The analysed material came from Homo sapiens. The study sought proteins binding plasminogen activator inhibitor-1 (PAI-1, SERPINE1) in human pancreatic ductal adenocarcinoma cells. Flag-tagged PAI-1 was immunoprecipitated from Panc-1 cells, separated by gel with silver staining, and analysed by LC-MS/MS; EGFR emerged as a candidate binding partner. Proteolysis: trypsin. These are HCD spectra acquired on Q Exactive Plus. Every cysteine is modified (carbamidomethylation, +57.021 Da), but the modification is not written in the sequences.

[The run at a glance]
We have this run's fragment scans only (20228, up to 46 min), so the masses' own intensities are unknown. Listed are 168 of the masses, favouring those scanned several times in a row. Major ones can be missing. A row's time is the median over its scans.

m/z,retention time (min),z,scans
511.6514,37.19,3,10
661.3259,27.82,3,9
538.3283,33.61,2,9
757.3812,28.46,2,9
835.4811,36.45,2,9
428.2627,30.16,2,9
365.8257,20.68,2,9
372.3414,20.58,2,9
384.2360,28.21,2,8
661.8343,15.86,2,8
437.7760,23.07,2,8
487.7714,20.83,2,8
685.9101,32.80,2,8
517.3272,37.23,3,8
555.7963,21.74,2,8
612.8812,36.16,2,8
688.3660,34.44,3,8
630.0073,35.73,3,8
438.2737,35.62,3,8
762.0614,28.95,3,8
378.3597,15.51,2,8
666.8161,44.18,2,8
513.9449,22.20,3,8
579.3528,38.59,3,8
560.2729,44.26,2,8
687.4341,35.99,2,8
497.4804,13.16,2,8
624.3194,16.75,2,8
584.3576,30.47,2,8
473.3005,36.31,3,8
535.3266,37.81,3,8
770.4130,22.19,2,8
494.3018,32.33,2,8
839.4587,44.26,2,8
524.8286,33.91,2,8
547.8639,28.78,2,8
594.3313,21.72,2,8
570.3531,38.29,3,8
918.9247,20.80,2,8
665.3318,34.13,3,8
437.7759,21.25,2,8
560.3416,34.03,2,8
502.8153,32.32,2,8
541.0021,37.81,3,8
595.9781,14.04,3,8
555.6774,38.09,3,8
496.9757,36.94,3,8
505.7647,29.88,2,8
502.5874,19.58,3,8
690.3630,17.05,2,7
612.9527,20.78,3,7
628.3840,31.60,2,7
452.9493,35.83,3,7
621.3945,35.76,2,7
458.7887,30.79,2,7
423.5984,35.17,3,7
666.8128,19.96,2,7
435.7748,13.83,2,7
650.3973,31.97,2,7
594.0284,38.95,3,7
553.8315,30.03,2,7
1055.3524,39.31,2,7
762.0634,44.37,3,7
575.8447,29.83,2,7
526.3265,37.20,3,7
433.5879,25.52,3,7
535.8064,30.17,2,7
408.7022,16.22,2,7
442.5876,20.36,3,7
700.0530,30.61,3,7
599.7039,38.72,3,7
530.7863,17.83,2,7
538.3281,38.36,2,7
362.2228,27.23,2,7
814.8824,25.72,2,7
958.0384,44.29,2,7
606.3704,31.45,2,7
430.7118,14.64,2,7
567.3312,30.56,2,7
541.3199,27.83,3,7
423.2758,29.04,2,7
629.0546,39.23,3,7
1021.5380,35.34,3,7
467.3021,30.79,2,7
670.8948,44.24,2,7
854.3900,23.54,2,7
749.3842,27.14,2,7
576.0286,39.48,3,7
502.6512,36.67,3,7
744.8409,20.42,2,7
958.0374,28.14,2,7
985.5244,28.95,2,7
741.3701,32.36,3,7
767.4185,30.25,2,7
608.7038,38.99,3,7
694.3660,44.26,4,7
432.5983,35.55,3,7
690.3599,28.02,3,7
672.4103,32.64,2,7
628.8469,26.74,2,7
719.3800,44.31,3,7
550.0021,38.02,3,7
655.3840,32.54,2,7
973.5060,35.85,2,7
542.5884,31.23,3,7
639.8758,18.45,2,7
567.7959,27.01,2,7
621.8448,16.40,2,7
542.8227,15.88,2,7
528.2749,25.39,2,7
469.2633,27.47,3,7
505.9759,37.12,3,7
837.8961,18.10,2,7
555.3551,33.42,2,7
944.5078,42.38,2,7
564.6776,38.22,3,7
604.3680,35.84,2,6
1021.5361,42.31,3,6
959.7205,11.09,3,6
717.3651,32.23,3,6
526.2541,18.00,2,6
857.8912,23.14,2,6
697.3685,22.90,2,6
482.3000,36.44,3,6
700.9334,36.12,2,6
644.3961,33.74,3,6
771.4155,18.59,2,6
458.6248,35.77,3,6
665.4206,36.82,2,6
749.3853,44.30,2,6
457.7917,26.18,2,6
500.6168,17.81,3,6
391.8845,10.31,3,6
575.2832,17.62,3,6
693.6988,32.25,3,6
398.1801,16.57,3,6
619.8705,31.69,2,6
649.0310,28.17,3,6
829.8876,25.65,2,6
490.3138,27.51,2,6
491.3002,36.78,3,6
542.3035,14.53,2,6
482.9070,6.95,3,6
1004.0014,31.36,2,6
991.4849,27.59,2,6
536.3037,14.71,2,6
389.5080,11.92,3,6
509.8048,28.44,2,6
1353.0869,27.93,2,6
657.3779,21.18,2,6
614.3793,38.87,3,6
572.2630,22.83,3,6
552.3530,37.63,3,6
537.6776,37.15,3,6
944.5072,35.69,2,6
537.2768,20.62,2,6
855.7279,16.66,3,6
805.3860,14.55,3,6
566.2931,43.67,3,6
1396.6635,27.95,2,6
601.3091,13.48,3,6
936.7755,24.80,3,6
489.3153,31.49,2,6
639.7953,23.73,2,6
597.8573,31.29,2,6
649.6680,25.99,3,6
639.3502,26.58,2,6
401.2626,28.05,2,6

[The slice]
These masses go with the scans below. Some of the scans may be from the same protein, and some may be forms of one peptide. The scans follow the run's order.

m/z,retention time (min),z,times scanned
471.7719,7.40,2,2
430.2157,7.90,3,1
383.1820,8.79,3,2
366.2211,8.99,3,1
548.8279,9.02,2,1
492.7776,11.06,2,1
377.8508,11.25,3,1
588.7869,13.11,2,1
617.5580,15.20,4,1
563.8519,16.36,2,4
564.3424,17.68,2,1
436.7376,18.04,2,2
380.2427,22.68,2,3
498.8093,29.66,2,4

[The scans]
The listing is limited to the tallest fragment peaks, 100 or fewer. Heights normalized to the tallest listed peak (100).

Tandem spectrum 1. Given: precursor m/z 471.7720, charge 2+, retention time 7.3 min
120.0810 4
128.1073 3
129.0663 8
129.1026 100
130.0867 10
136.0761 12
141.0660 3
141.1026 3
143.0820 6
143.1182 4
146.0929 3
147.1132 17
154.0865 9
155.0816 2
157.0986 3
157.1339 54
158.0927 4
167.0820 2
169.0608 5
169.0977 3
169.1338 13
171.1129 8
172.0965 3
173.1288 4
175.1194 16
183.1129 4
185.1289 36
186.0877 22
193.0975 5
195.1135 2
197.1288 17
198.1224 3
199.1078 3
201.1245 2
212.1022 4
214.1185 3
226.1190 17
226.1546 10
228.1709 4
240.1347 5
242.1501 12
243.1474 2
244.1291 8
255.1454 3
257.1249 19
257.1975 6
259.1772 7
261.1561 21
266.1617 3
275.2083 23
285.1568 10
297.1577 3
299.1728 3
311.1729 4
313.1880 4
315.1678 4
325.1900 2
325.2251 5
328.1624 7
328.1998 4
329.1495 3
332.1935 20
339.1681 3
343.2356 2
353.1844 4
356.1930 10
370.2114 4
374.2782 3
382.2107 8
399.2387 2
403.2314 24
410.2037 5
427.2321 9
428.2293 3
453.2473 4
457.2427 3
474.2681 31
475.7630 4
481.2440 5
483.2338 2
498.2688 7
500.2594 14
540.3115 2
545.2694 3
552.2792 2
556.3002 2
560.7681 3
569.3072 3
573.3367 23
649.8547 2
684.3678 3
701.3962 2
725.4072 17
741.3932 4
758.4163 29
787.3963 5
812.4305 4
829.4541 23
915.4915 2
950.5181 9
Fragment ions:
mz,ion
147.1132,y1
261.1561,y2
332.1935,y3
403.2314,y4
474.2681,y5
573.3367,y6
701.3962,y7
758.4163,y8
829.4541,y9
185.1289,b2
242.1501,b3
370.2114,b4
540.3115,b6
129.1026,y1-18
130.0867,y1-17
243.1474,y2-18
244.1291,y2-17
315.1678,y3-17
457.2427,y5-17
684.3678,y7-17
741.3932,y8-17
812.4305,y9-17
353.1844,b4-17
157.1339,a2
214.1185,internal AAA
257.1249,internal AGQ
285.1568,internal GQV
299.1728,internal QVA
313.1880,internal VAAA
328.1624,internal AAAN
356.1930,internal AGQV
ID: IAGQVAAANK (99%)

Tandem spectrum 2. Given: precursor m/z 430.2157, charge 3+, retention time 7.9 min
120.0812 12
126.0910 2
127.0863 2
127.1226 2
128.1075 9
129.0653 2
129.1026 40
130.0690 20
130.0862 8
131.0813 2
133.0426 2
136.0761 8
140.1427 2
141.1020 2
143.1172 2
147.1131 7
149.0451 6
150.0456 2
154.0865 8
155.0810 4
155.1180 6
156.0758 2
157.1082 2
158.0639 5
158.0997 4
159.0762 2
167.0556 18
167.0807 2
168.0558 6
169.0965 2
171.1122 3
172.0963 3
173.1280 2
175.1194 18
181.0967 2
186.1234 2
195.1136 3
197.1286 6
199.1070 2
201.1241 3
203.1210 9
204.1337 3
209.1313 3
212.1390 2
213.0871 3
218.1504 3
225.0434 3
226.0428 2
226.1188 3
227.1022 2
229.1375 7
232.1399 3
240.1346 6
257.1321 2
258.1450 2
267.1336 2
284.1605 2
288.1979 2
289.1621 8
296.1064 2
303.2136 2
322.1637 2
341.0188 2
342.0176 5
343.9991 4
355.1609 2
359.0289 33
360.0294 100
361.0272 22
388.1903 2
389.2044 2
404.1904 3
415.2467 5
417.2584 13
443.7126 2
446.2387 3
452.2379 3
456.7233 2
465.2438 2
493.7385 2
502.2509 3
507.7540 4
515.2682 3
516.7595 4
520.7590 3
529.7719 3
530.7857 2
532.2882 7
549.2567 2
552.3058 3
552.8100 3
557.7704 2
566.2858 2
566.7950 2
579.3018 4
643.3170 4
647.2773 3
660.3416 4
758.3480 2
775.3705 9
Fragment ions:
mz,ion
147.1131,y1
303.2136,y2
417.2584,y4
209.1313,y4^2
532.2882,y5
660.3416,y6
775.3705,y7
388.1903,y7^2
452.2379,y8^2
516.7595,y9^2
566.2858,y10^2
158.0639,b1
257.1321,b2
129.1026,y1-18
130.0862,y1-17
643.3170,y6-17
322.1637,y6-17^2
758.3480,y7-17
507.7540,y9-18^2
557.7704,y10-17^2
130.0690,a1
229.1375,a2
ID: [Delta:H(2)C(2)]-MVEKDQDGGRK (90%)

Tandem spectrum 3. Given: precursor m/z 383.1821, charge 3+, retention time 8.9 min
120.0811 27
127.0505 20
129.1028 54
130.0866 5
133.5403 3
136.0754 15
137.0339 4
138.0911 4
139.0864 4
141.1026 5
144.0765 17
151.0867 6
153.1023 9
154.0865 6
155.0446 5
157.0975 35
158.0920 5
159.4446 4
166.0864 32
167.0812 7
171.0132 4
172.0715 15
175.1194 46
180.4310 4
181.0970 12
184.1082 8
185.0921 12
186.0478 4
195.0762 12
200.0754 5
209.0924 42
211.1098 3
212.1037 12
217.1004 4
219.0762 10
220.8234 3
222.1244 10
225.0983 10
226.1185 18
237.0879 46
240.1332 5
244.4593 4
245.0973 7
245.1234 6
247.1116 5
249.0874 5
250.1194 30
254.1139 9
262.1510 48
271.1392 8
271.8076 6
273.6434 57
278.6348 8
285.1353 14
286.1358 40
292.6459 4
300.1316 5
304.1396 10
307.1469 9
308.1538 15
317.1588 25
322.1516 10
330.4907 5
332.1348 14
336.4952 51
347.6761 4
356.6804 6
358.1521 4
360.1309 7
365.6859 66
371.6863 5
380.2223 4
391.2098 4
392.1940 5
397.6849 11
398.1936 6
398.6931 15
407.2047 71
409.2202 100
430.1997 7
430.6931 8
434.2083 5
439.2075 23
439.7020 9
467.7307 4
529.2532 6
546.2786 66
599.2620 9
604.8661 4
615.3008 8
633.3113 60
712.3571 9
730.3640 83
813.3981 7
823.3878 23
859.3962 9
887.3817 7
Fragment ions:
mz,ion
175.1194,y1
262.1510,y2
409.2202,y3
546.2786,y4
273.6434,y4^2
633.3113,y5
317.1588,y5^2
730.3640,y6
365.6859,y6^2
439.2075,y7^2
172.0715,b2
271.1392,b3
158.0920,y1-17
245.1234,y2-17
391.2098,y3-18
392.1940,y3-17
529.2532,y4-17
615.3008,y5-18
308.1538,y5-18^2
712.3571,y6-18
356.6804,y6-18^2
813.3981,y7-64
859.3962,y7-18
407.2047,y7-64^2
430.1997,y7-18^2
430.6931,y7-17^2
155.0446,b2-17
254.1139,b3-17
144.0765,a2
129.1028,internal GV-28
157.0975,internal GV
167.0812,internal PS-18
185.0921,internal PS
217.1004,internal M[Oxidation]P-28
225.0983,internal SH
245.0973,internal M[Oxidation]P
247.1116,internal VM[Oxidation]
285.1353,internal HF
304.1396,internal PSH-18
322.1516,internal PSH
120.0811,Imm-F
ID: NGVM[Oxidation]PSHFSR (99%)

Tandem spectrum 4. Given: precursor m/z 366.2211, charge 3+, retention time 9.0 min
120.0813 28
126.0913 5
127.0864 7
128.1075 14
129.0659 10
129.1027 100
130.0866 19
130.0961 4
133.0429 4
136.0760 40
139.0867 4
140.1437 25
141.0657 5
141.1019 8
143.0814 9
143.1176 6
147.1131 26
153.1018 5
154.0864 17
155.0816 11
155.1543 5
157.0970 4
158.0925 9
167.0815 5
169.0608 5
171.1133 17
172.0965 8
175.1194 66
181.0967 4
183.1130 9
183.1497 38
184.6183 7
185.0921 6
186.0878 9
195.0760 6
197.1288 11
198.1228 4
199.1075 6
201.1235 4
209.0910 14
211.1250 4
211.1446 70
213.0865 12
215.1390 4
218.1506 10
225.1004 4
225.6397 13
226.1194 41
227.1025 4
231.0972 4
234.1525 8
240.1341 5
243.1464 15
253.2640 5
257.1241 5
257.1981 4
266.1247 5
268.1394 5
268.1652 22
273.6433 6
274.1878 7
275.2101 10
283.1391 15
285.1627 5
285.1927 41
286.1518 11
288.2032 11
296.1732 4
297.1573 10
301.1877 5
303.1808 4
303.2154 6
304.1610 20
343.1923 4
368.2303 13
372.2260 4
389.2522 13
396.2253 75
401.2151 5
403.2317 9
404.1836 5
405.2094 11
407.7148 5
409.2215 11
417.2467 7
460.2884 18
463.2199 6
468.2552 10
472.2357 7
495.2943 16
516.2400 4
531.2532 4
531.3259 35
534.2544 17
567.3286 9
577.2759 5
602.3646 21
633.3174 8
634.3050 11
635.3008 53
Fragment ions:
mz,ion
147.1131,y1
275.2101,y2
389.2522,y3
460.2884,y4
531.3259,y5
602.3646,y6
296.1732,y9^3
211.1446,b2
268.1652,b3
396.2253,b4
495.2943,b5
129.1027,y1-18
130.0866,y1-17
257.1981,y2-18
372.2260,y3-17
183.1497,a2
368.2303,a4
257.1241,internal AGQ
ID: [Delta:H(2)C(2)]-IAGQVAAANKK (90%)

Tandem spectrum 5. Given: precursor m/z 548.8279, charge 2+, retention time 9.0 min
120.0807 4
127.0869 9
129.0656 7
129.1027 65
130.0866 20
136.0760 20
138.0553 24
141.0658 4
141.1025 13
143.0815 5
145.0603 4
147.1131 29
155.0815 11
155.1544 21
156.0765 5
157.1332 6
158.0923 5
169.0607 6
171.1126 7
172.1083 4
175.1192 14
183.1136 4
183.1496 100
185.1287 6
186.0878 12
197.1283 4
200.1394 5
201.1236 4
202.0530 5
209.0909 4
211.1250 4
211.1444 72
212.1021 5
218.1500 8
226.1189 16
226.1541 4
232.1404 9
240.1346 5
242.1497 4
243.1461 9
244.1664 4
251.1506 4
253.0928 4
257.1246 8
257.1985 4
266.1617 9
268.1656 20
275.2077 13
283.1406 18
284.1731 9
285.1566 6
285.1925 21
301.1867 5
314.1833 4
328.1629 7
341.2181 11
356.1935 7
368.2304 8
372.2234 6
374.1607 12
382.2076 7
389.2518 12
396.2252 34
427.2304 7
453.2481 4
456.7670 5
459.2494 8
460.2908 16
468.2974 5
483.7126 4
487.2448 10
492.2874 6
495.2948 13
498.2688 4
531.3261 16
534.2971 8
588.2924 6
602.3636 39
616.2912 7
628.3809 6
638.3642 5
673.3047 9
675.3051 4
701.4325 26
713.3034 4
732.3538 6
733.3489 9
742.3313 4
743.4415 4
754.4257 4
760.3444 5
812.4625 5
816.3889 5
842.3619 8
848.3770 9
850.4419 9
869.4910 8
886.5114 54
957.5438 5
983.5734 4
Same neutral mass as scan 4, in a different charge state and at about the same time. Recurring here: scan 4's b4, b5, y1, y2, y3, y4, y5 and y6.
Fragment ions:
mz,ion
147.1131,y1
275.2077,y2
389.2518,y3
460.2908,y4
531.3261,y5
602.3636,y6
701.4325,y7
886.5114,y9
957.5438,y10
211.1444,b2
268.1656,b3
396.2252,b4
495.2948,b5
129.1027,y1-18
130.0866,y1-17
257.1985,y2-18
372.2234,y3-17
812.4625,y8-17
869.4910,y9-17
183.1496,a2
368.2304,a4
129.0656,internal AG
143.0815,internal AA
158.0923,internal GQ-28
171.1126,internal VA
186.0878,internal GQ
242.1497,internal VAA
243.1461,internal NK
257.1246,internal AGQ
285.1566,internal GQV
314.1833,internal ANK
328.1629,internal AAAN
356.1935,internal AGQV
ID: [Delta:H(2)C(2)]-IAGQVAAANKK (80%) / something unlisted (20%)

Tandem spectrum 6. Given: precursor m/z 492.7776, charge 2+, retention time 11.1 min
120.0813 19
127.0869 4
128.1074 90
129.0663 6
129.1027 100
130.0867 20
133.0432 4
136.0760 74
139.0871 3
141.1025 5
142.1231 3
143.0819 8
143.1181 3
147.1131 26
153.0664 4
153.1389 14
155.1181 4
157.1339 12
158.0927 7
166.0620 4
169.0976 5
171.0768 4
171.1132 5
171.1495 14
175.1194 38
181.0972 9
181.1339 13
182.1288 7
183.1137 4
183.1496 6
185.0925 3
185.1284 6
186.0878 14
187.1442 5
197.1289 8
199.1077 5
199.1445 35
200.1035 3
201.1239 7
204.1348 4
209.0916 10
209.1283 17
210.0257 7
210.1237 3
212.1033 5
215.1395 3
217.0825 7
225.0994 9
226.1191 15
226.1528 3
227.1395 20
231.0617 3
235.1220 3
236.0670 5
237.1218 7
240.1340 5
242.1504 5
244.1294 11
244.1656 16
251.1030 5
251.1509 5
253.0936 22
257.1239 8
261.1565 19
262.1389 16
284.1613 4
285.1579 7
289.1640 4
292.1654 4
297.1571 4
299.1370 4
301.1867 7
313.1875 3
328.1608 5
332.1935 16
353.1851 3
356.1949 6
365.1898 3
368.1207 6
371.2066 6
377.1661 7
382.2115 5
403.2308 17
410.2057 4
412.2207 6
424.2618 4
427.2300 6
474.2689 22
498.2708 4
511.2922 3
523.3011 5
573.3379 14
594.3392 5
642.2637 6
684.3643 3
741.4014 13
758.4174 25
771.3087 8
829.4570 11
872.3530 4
Compared with scan 1, this peptide measures about 42.01 Da heavier. Recurring here: scan 1's y1, y2, y3, y4, y5, y6, y8 and y9. Shifted by that mass: scan 1's b2 to 227.1395, b3 to 284.1613, b4 to 412.2207.
Fragment ions:
mz,ion
147.1131,y1
261.1565,y2
332.1935,y3
403.2308,y4
474.2689,y5
573.3379,y6
758.4174,y8
829.4570,y9
227.1395,b2
284.1613,b3
412.2207,b4
511.2922,b5
129.1027,y1-18
130.0867,y1-17
244.1294,y2-17
684.3643,y7-17
209.1283,b2-18
128.1074,a1
199.1445,a2
242.1504,internal VAA
257.1239,internal AGQ
285.1579,internal GQV
313.1875,internal VAAA
328.1608,internal AAAN
356.1949,internal AGQV
ID: [Acetyl]-IAGQVAAANK (90%)

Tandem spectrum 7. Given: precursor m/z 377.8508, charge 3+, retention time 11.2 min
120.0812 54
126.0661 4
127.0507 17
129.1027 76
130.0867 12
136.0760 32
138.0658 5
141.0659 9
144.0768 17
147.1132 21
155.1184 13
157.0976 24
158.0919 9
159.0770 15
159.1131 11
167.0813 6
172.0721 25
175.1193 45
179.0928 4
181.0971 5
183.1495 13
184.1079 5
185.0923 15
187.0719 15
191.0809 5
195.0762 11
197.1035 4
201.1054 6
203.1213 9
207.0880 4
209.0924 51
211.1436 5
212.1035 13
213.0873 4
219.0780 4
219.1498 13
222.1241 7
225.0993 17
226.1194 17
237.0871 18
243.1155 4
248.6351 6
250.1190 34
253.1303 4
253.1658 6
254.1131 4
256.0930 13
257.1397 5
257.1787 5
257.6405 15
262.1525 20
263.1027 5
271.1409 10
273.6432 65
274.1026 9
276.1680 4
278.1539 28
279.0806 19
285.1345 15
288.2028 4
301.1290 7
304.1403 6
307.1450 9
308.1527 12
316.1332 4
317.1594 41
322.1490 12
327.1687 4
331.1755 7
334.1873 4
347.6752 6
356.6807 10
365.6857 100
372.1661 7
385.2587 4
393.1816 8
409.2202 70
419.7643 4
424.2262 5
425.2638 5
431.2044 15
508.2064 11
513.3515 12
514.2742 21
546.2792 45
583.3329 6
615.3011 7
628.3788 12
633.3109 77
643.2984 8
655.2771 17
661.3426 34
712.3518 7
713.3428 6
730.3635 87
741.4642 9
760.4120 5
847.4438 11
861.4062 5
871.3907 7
Compared with scan 3, the neutral mass is about 15.99 Da lighter. Recurring here: scan 3's y2, y3, y4, y4^2, y5, y5^2, y6 and y6^2. Moved by the same mass, divided by the ion's charge: that scan's y7^2 to 431.2044.
Fragment ions:
mz,ion
175.1193,y1
262.1525,y2
409.2202,y3
546.2792,y4
273.6432,y4^2
633.3109,y5
317.1594,y5^2
730.3635,y6
365.6857,y6^2
861.4062,y7
431.2044,y7^2
172.0721,b2
271.1409,b3
158.0919,y1-17
615.3011,y5-18
308.1527,y5-18^2
712.3518,y6-18
713.3428,y6-17
356.6807,y6-18^2
253.1303,b3-18
254.1131,b3-17
144.0768,a2
167.0813,internal PS-18
185.0923,internal PS
197.1035,internal SH-28
207.0880,internal SH-18
225.0993,internal SH
257.1397,internal HF-28
285.1345,internal HF
304.1403,internal PSH-18
316.1332,internal MPS
322.1490,internal PSH
372.1661,internal SHF
120.0812,Imm-F
ID: NGVMPSHFSR (99%)
Probably mixed in: VGESVFHTTR [z=3] - b2 157.0976, y2 276.1680, y4 514.2742, y5 661.3426, y6 760.4120, y7 847.4438

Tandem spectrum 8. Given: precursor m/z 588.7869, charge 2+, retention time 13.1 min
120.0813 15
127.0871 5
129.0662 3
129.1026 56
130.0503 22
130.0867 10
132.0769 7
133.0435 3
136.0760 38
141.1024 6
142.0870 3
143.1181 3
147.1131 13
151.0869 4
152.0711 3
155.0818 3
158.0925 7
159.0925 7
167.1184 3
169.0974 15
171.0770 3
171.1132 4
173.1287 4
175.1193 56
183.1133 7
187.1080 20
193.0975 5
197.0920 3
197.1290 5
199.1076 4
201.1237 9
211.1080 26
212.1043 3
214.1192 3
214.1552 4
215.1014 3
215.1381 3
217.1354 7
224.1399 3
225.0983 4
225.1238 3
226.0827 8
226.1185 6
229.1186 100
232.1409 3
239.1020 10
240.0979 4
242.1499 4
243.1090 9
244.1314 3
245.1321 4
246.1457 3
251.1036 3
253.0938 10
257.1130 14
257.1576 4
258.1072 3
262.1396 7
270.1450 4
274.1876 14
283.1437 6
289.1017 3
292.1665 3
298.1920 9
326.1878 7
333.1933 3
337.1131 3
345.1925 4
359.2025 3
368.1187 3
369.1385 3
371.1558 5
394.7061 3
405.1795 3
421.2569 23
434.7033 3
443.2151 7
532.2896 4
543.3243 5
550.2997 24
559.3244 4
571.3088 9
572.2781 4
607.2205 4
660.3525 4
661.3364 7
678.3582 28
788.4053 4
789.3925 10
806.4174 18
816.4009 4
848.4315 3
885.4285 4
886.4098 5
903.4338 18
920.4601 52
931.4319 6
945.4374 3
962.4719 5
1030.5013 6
Fragment ions:
mz,ion
175.1193,y1
274.1876,y2
421.2569,y3
550.2997,y4
678.3582,y5
806.4174,y6
920.4601,y7
257.1130,b2
371.1558,b3
158.0925,y1-17
532.2896,y4-18
660.3525,y5-18
661.3364,y5-17
788.4053,y6-18
789.3925,y6-17
394.7061,y6-18^2
903.4338,y7-17
239.1020,b2-18
130.0503,a1
229.1186,a2
214.1192,internal VN
240.0979,internal QE-18
243.1090,internal NQ
258.1072,internal QE
405.1795,internal QEF
120.0813,Imm-F
ID: [Acetyl]-DVNQQEFVR (85%) / something unlisted (15%)

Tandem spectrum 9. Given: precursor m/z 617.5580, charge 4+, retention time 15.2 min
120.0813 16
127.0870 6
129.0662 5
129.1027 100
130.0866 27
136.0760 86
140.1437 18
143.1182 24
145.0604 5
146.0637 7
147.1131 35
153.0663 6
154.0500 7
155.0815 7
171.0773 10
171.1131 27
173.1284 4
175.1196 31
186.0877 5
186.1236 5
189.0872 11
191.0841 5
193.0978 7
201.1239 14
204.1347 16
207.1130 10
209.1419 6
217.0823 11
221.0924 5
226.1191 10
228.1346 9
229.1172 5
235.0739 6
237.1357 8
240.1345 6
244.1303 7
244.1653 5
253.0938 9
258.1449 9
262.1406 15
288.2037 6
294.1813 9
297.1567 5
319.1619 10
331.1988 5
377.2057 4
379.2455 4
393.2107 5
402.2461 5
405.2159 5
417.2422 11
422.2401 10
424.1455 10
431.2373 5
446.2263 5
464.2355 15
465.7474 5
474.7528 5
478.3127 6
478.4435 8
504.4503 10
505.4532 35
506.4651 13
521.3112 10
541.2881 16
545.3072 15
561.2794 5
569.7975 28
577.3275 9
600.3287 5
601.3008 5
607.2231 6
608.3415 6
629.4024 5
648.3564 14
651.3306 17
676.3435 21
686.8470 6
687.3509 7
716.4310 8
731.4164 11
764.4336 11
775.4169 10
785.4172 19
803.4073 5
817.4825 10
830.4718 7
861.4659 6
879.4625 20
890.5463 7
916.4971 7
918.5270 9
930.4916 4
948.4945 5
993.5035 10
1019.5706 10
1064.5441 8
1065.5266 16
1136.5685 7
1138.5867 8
Fragment ions:
mz,ion
147.1131,y1
377.2057,y3
464.2355,y4
577.3275,y5
648.3564,y6
785.4172,y7
393.2107,y7^2
541.2881,y10^2
1138.5867,y11
569.7975,y11^2
651.3306,y12^2
686.8470,y13^2
379.2455,b3
127.0870,b3^3
478.3127,b4
861.4659,b7
431.2373,b7^2
948.4945,b8
474.7528,b8^2
129.1027,y1-18
130.0866,y1-17
258.1449,y2-18
446.2263,y4-18
1064.5441,y10-17
561.2794,y11-17^2
930.4916,b8-18
465.7474,b8-18^2
993.5035,b18-18^2
226.1191,internal GPA
297.1567,internal PAQ
136.0760,Imm-Y
687.3509,y13^2 iso1
ID: KIHVYGYSM[Oxidation]AYGPAQHAISTEK (99%)

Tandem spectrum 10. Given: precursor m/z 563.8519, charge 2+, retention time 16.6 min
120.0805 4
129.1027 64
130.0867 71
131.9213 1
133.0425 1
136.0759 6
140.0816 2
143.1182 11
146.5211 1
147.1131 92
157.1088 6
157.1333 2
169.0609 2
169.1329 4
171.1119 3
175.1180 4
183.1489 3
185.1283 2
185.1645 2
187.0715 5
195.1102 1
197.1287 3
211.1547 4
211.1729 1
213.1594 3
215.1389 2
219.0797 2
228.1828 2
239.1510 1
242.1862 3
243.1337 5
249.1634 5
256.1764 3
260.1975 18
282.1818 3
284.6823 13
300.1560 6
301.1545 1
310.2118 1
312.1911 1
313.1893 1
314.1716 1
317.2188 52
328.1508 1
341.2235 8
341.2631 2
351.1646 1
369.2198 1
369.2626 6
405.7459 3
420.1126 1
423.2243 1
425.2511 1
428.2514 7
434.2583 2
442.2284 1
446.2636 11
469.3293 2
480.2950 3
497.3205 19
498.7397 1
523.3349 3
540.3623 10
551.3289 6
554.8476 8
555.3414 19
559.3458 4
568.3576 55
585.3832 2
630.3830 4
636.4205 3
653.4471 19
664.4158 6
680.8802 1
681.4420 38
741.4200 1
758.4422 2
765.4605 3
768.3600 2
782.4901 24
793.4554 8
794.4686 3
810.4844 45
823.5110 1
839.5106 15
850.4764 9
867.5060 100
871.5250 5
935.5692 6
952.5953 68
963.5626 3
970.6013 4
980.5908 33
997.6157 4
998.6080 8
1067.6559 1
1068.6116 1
Fragment ions:
mz,ion
147.1131,y1
260.1975,y2
317.2188,y3
446.2636,y4
559.3458,y5
630.3830,y6
758.4422,y7
871.5250,y8
970.6013,y9
256.1764,b2
369.2626,b3
497.3205,b4
568.3576,b5
284.6823,b5^2
681.4420,b6
341.2235,b6^2
810.4844,b7
405.7459,b7^2
867.5060,b8
434.2583,b8^2
980.5908,b9
129.1027,y1-18
130.0867,y1-17
242.1862,y2-18
428.2514,y4-18
741.4200,y7-17
239.1510,b2-17
480.2950,b4-17
551.3289,b5-17
664.4158,b6-17
793.4554,b7-17
850.4764,b8-17
425.2511,b8-18^2
963.5626,b9-17
228.1828,a2
341.2631,a3
540.3623,a5
653.4471,a6
782.4901,a7
839.5106,a8
952.5953,a9
554.8476,precursor-18^2
555.3414,precursor-17^2
143.1182,internal GL-28
157.1333,internal AL-28
169.0609,internal EG-18
171.1119,internal GL
185.1283,internal AL
185.1645,internal VL-28
187.0715,internal EG
213.1594,internal VL
215.1389,internal LE-28
243.1337,internal LE
300.1560,internal LEG
313.1893,internal LQA
314.1716,internal ALE
442.2284,internal QALE
ID: RVLQALEGLK (99%)

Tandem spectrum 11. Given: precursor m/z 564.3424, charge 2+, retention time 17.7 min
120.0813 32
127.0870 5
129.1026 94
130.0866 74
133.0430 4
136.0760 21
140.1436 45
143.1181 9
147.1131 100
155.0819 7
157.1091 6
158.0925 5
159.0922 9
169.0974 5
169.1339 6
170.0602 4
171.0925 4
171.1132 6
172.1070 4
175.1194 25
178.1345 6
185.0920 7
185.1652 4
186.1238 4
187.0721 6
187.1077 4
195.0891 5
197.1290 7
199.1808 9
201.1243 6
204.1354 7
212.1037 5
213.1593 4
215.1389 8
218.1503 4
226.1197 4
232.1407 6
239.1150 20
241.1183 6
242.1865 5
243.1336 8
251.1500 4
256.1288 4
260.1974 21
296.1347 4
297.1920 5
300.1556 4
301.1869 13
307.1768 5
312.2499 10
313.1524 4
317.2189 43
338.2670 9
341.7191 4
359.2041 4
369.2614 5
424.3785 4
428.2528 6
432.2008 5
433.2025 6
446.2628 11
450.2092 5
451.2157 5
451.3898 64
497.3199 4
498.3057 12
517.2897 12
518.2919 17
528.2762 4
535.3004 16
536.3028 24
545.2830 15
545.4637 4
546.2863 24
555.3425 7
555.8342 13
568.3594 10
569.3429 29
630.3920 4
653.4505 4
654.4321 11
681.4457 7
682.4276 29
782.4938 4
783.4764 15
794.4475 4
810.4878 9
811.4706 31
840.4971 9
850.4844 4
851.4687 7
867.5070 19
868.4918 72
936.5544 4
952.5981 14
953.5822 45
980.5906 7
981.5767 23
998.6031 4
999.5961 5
Against scan 10, the neutral mass is about 0.98 Da heavier. The peaks in common include that scan's b3, y1, y2, y3 and y4. Moved by the same mass, divided by the ion's charge: that scan's b4 to 498.3057, b5 to 569.3429, b6 to 682.4276, b6^2 to 341.7191, b7 to 811.4706.
Fragment ions:
mz,ion
147.1131,y1
260.1974,y2
317.2189,y3
446.2628,y4
369.2614,b3
498.3057,b4
569.3429,b5
682.4276,b6
341.7191,b6^2
811.4706,b7
868.4918,b8
981.5767,b9
129.1026,y1-18
130.0866,y1-17
242.1865,y2-18
428.2528,y4-18
794.4475,b7-17
850.4844,b8-18
851.4687,b8-17
654.4321,a6
783.4764,a7
840.4971,a8
953.5822,a9
555.3425,precursor-18^2
555.8342,precursor-17^2
143.1181,internal GL-28
171.1132,internal GL
185.1652,internal VL-28
187.0721,internal EG
213.1593,internal VL
215.1389,internal LQ[Deamidated]-28
243.1336,internal LQ[Deamidated]
300.1556,internal LEG
ID: RVLQ[Deamidated]ALEGLK (99%)

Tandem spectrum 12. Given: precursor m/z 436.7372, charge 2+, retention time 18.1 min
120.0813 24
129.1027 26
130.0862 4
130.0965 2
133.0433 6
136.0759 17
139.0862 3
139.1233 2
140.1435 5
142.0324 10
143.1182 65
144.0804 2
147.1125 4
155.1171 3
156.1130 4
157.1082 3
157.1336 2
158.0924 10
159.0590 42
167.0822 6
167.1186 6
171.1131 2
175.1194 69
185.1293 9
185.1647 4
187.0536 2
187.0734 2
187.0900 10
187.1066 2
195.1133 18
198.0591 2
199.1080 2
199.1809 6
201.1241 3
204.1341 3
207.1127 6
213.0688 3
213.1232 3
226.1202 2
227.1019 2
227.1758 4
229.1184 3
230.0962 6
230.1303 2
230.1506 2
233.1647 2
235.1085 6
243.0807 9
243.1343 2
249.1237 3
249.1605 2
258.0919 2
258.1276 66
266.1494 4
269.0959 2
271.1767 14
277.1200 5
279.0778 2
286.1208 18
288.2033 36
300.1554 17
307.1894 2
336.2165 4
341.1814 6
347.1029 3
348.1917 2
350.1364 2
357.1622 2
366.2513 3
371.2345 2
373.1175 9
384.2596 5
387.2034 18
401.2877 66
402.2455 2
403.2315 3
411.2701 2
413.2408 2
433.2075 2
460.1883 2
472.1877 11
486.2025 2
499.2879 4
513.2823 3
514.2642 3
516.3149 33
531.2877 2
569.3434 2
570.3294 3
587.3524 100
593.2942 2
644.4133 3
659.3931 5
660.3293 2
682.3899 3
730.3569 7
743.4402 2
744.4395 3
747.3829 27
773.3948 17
Fragment ions:
mz,ion
175.1194,y1
288.2033,y2
401.2877,y3
516.3149,y4
587.3524,y5
747.3829,y6
286.1208,b2
357.1622,b3
472.1877,b4
157.1082,y1-18
158.0924,y1-17
271.1767,y2-17
384.2596,y3-17
499.2879,y4-17
569.3434,y5-18
570.3294,y5-17
730.3569,y6-17
258.1276,a2
187.0734,internal AD
199.1809,internal LI-28
201.1241,internal DL-28
227.1758,internal LI
229.1184,internal DL
300.1554,internal ADL
347.1029,internal CAD
413.2408,internal ADLI
460.1883,internal CADL
133.0433,Imm-C(cam)
ID: [Delta:H(2)C(2)]-VCADLIR (90%)

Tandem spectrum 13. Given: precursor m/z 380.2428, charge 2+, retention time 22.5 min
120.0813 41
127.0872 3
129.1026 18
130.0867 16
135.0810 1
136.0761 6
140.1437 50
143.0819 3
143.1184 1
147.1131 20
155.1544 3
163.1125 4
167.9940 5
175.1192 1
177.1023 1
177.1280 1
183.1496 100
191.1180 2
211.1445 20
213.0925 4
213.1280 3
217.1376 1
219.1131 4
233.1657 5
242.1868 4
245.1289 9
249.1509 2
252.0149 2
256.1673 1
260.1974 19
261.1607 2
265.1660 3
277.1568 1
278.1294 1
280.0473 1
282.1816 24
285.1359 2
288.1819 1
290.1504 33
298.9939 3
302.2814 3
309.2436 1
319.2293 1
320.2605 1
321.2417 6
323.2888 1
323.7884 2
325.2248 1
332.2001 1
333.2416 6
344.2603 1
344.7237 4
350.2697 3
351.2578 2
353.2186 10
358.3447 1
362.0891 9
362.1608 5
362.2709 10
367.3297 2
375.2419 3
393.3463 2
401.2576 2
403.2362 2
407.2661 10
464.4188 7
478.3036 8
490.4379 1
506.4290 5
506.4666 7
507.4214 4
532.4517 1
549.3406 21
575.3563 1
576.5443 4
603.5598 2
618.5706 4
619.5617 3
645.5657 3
Fragment ions:
mz,ion
147.1131,y1
260.1974,y2
407.2661,y3
478.3036,y4
549.3406,y5
211.1445,b2
282.1816,b3
353.2186,b4
129.1026,y1-18
130.0867,y1-17
242.1868,y2-18
183.1496,a2
325.2248,a4
143.0819,internal AA
191.1180,internal AF-28
219.1131,internal AF
233.1657,internal FL-28
256.1673,internal LAA
261.1607,internal FL
290.1504,internal AAF
332.2001,internal AFL
403.2362,internal LAAF
120.0813,Imm-F
ID: [Delta:H(2)C(2)]-ALAAFLK (85%) / something unlisted (15%)

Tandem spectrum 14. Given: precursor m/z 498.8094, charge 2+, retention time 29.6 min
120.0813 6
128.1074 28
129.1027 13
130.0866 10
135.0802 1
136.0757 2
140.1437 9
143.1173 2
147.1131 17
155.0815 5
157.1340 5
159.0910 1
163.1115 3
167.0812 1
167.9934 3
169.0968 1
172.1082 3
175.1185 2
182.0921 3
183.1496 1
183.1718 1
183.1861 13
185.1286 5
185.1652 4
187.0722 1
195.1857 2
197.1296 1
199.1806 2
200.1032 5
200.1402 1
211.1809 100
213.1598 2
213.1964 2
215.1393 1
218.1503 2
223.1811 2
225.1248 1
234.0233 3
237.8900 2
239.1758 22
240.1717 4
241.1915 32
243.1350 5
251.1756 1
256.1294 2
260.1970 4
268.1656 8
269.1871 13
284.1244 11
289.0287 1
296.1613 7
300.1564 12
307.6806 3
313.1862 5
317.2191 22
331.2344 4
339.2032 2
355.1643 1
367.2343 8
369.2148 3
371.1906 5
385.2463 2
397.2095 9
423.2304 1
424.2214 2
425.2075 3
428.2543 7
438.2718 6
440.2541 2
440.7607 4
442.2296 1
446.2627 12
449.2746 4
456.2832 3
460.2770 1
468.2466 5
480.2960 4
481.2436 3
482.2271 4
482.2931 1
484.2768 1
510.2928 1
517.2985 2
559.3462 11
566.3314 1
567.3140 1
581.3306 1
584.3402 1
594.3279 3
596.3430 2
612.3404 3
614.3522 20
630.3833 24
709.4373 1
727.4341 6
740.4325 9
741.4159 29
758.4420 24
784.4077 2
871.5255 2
Against scan 10, this peptide measures about 130.09 Da lighter. Shared peaks include that scan's y1, y2, y3, y4, y5, y6, y7 and y8. Moved by the same mass: scan 10's b3 to 239.1758 (b2 here), b4 to 367.2343 (b3 here), b5 to 438.2718 (b4 here).
Fragment ions:
mz,ion
147.1131,y1
260.1970,y2
317.2191,y3
446.2627,y4
559.3462,y5
630.3833,y6
758.4420,y7
871.5255,y8
239.1758,b2
367.2343,b3
438.2718,b4
129.1027,y1-18
130.0866,y1-17
428.2543,y4-18
740.4325,y7-18
741.4159,y7-17
211.1809,a2
157.1340,internal AL-28
172.1082,internal QA-28
185.1286,internal AL
187.0722,internal EG
200.1032,internal QA
215.1393,internal LE-28
225.1248,internal LE-18
243.1350,internal LE
300.1564,internal LEG
313.1862,internal LQA
371.1906,internal ALEG
442.2296,internal QALE
ID: [Delta:H(2)C(2)]-VLQALEGLK (85%) / something unlisted (15%)

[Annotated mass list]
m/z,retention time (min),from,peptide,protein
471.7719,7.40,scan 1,IAGQVAAANK,RPS19
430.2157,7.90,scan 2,[Delta:H(2)C(2)]-MVEKDQDGGRK,RPS19
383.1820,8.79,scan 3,NGVM[Oxidation]PSHFSR,RPS19
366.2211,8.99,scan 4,[Delta:H(2)C(2)]-IAGQVAAANKK,RPS19
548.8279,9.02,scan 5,[Delta:H(2)C(2)]-IAGQVAAANKK (uncertain),"RPS19, if the peptide is right"
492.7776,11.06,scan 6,[Acetyl]-IAGQVAAANK,RPS19
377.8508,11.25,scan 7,NGVMPSHFSR,RPS19
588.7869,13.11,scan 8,[Acetyl]-DVNQQEFVR,RPS19
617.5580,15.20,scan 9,KIHVYGYSM[Oxidation]AYGPAQHAISTEK,PHPT1
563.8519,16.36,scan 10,RVLQALEGLK,RPS19
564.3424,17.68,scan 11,RVLQ[Deamidated]ALEGLK,RPS19
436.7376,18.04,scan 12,[Delta:H(2)C(2)]-VCADLIR,RPS20
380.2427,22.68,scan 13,[Delta:H(2)C(2)]-ALAAFLK,RPS19
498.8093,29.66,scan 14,[Delta:H(2)C(2)]-VLQALEGLK,RPS19

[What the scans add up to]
- Scans 1, 2, 3, 4, 6, 7, 8, 10, 11, 13 and 14: 8 peptides of Small ribosomal subunit protein eS19 (RPS19, P39019). These scans cover residues 8-23, 85-94, 102-122 and 134-144 of its 145 residues. Scan 5 may belong here too.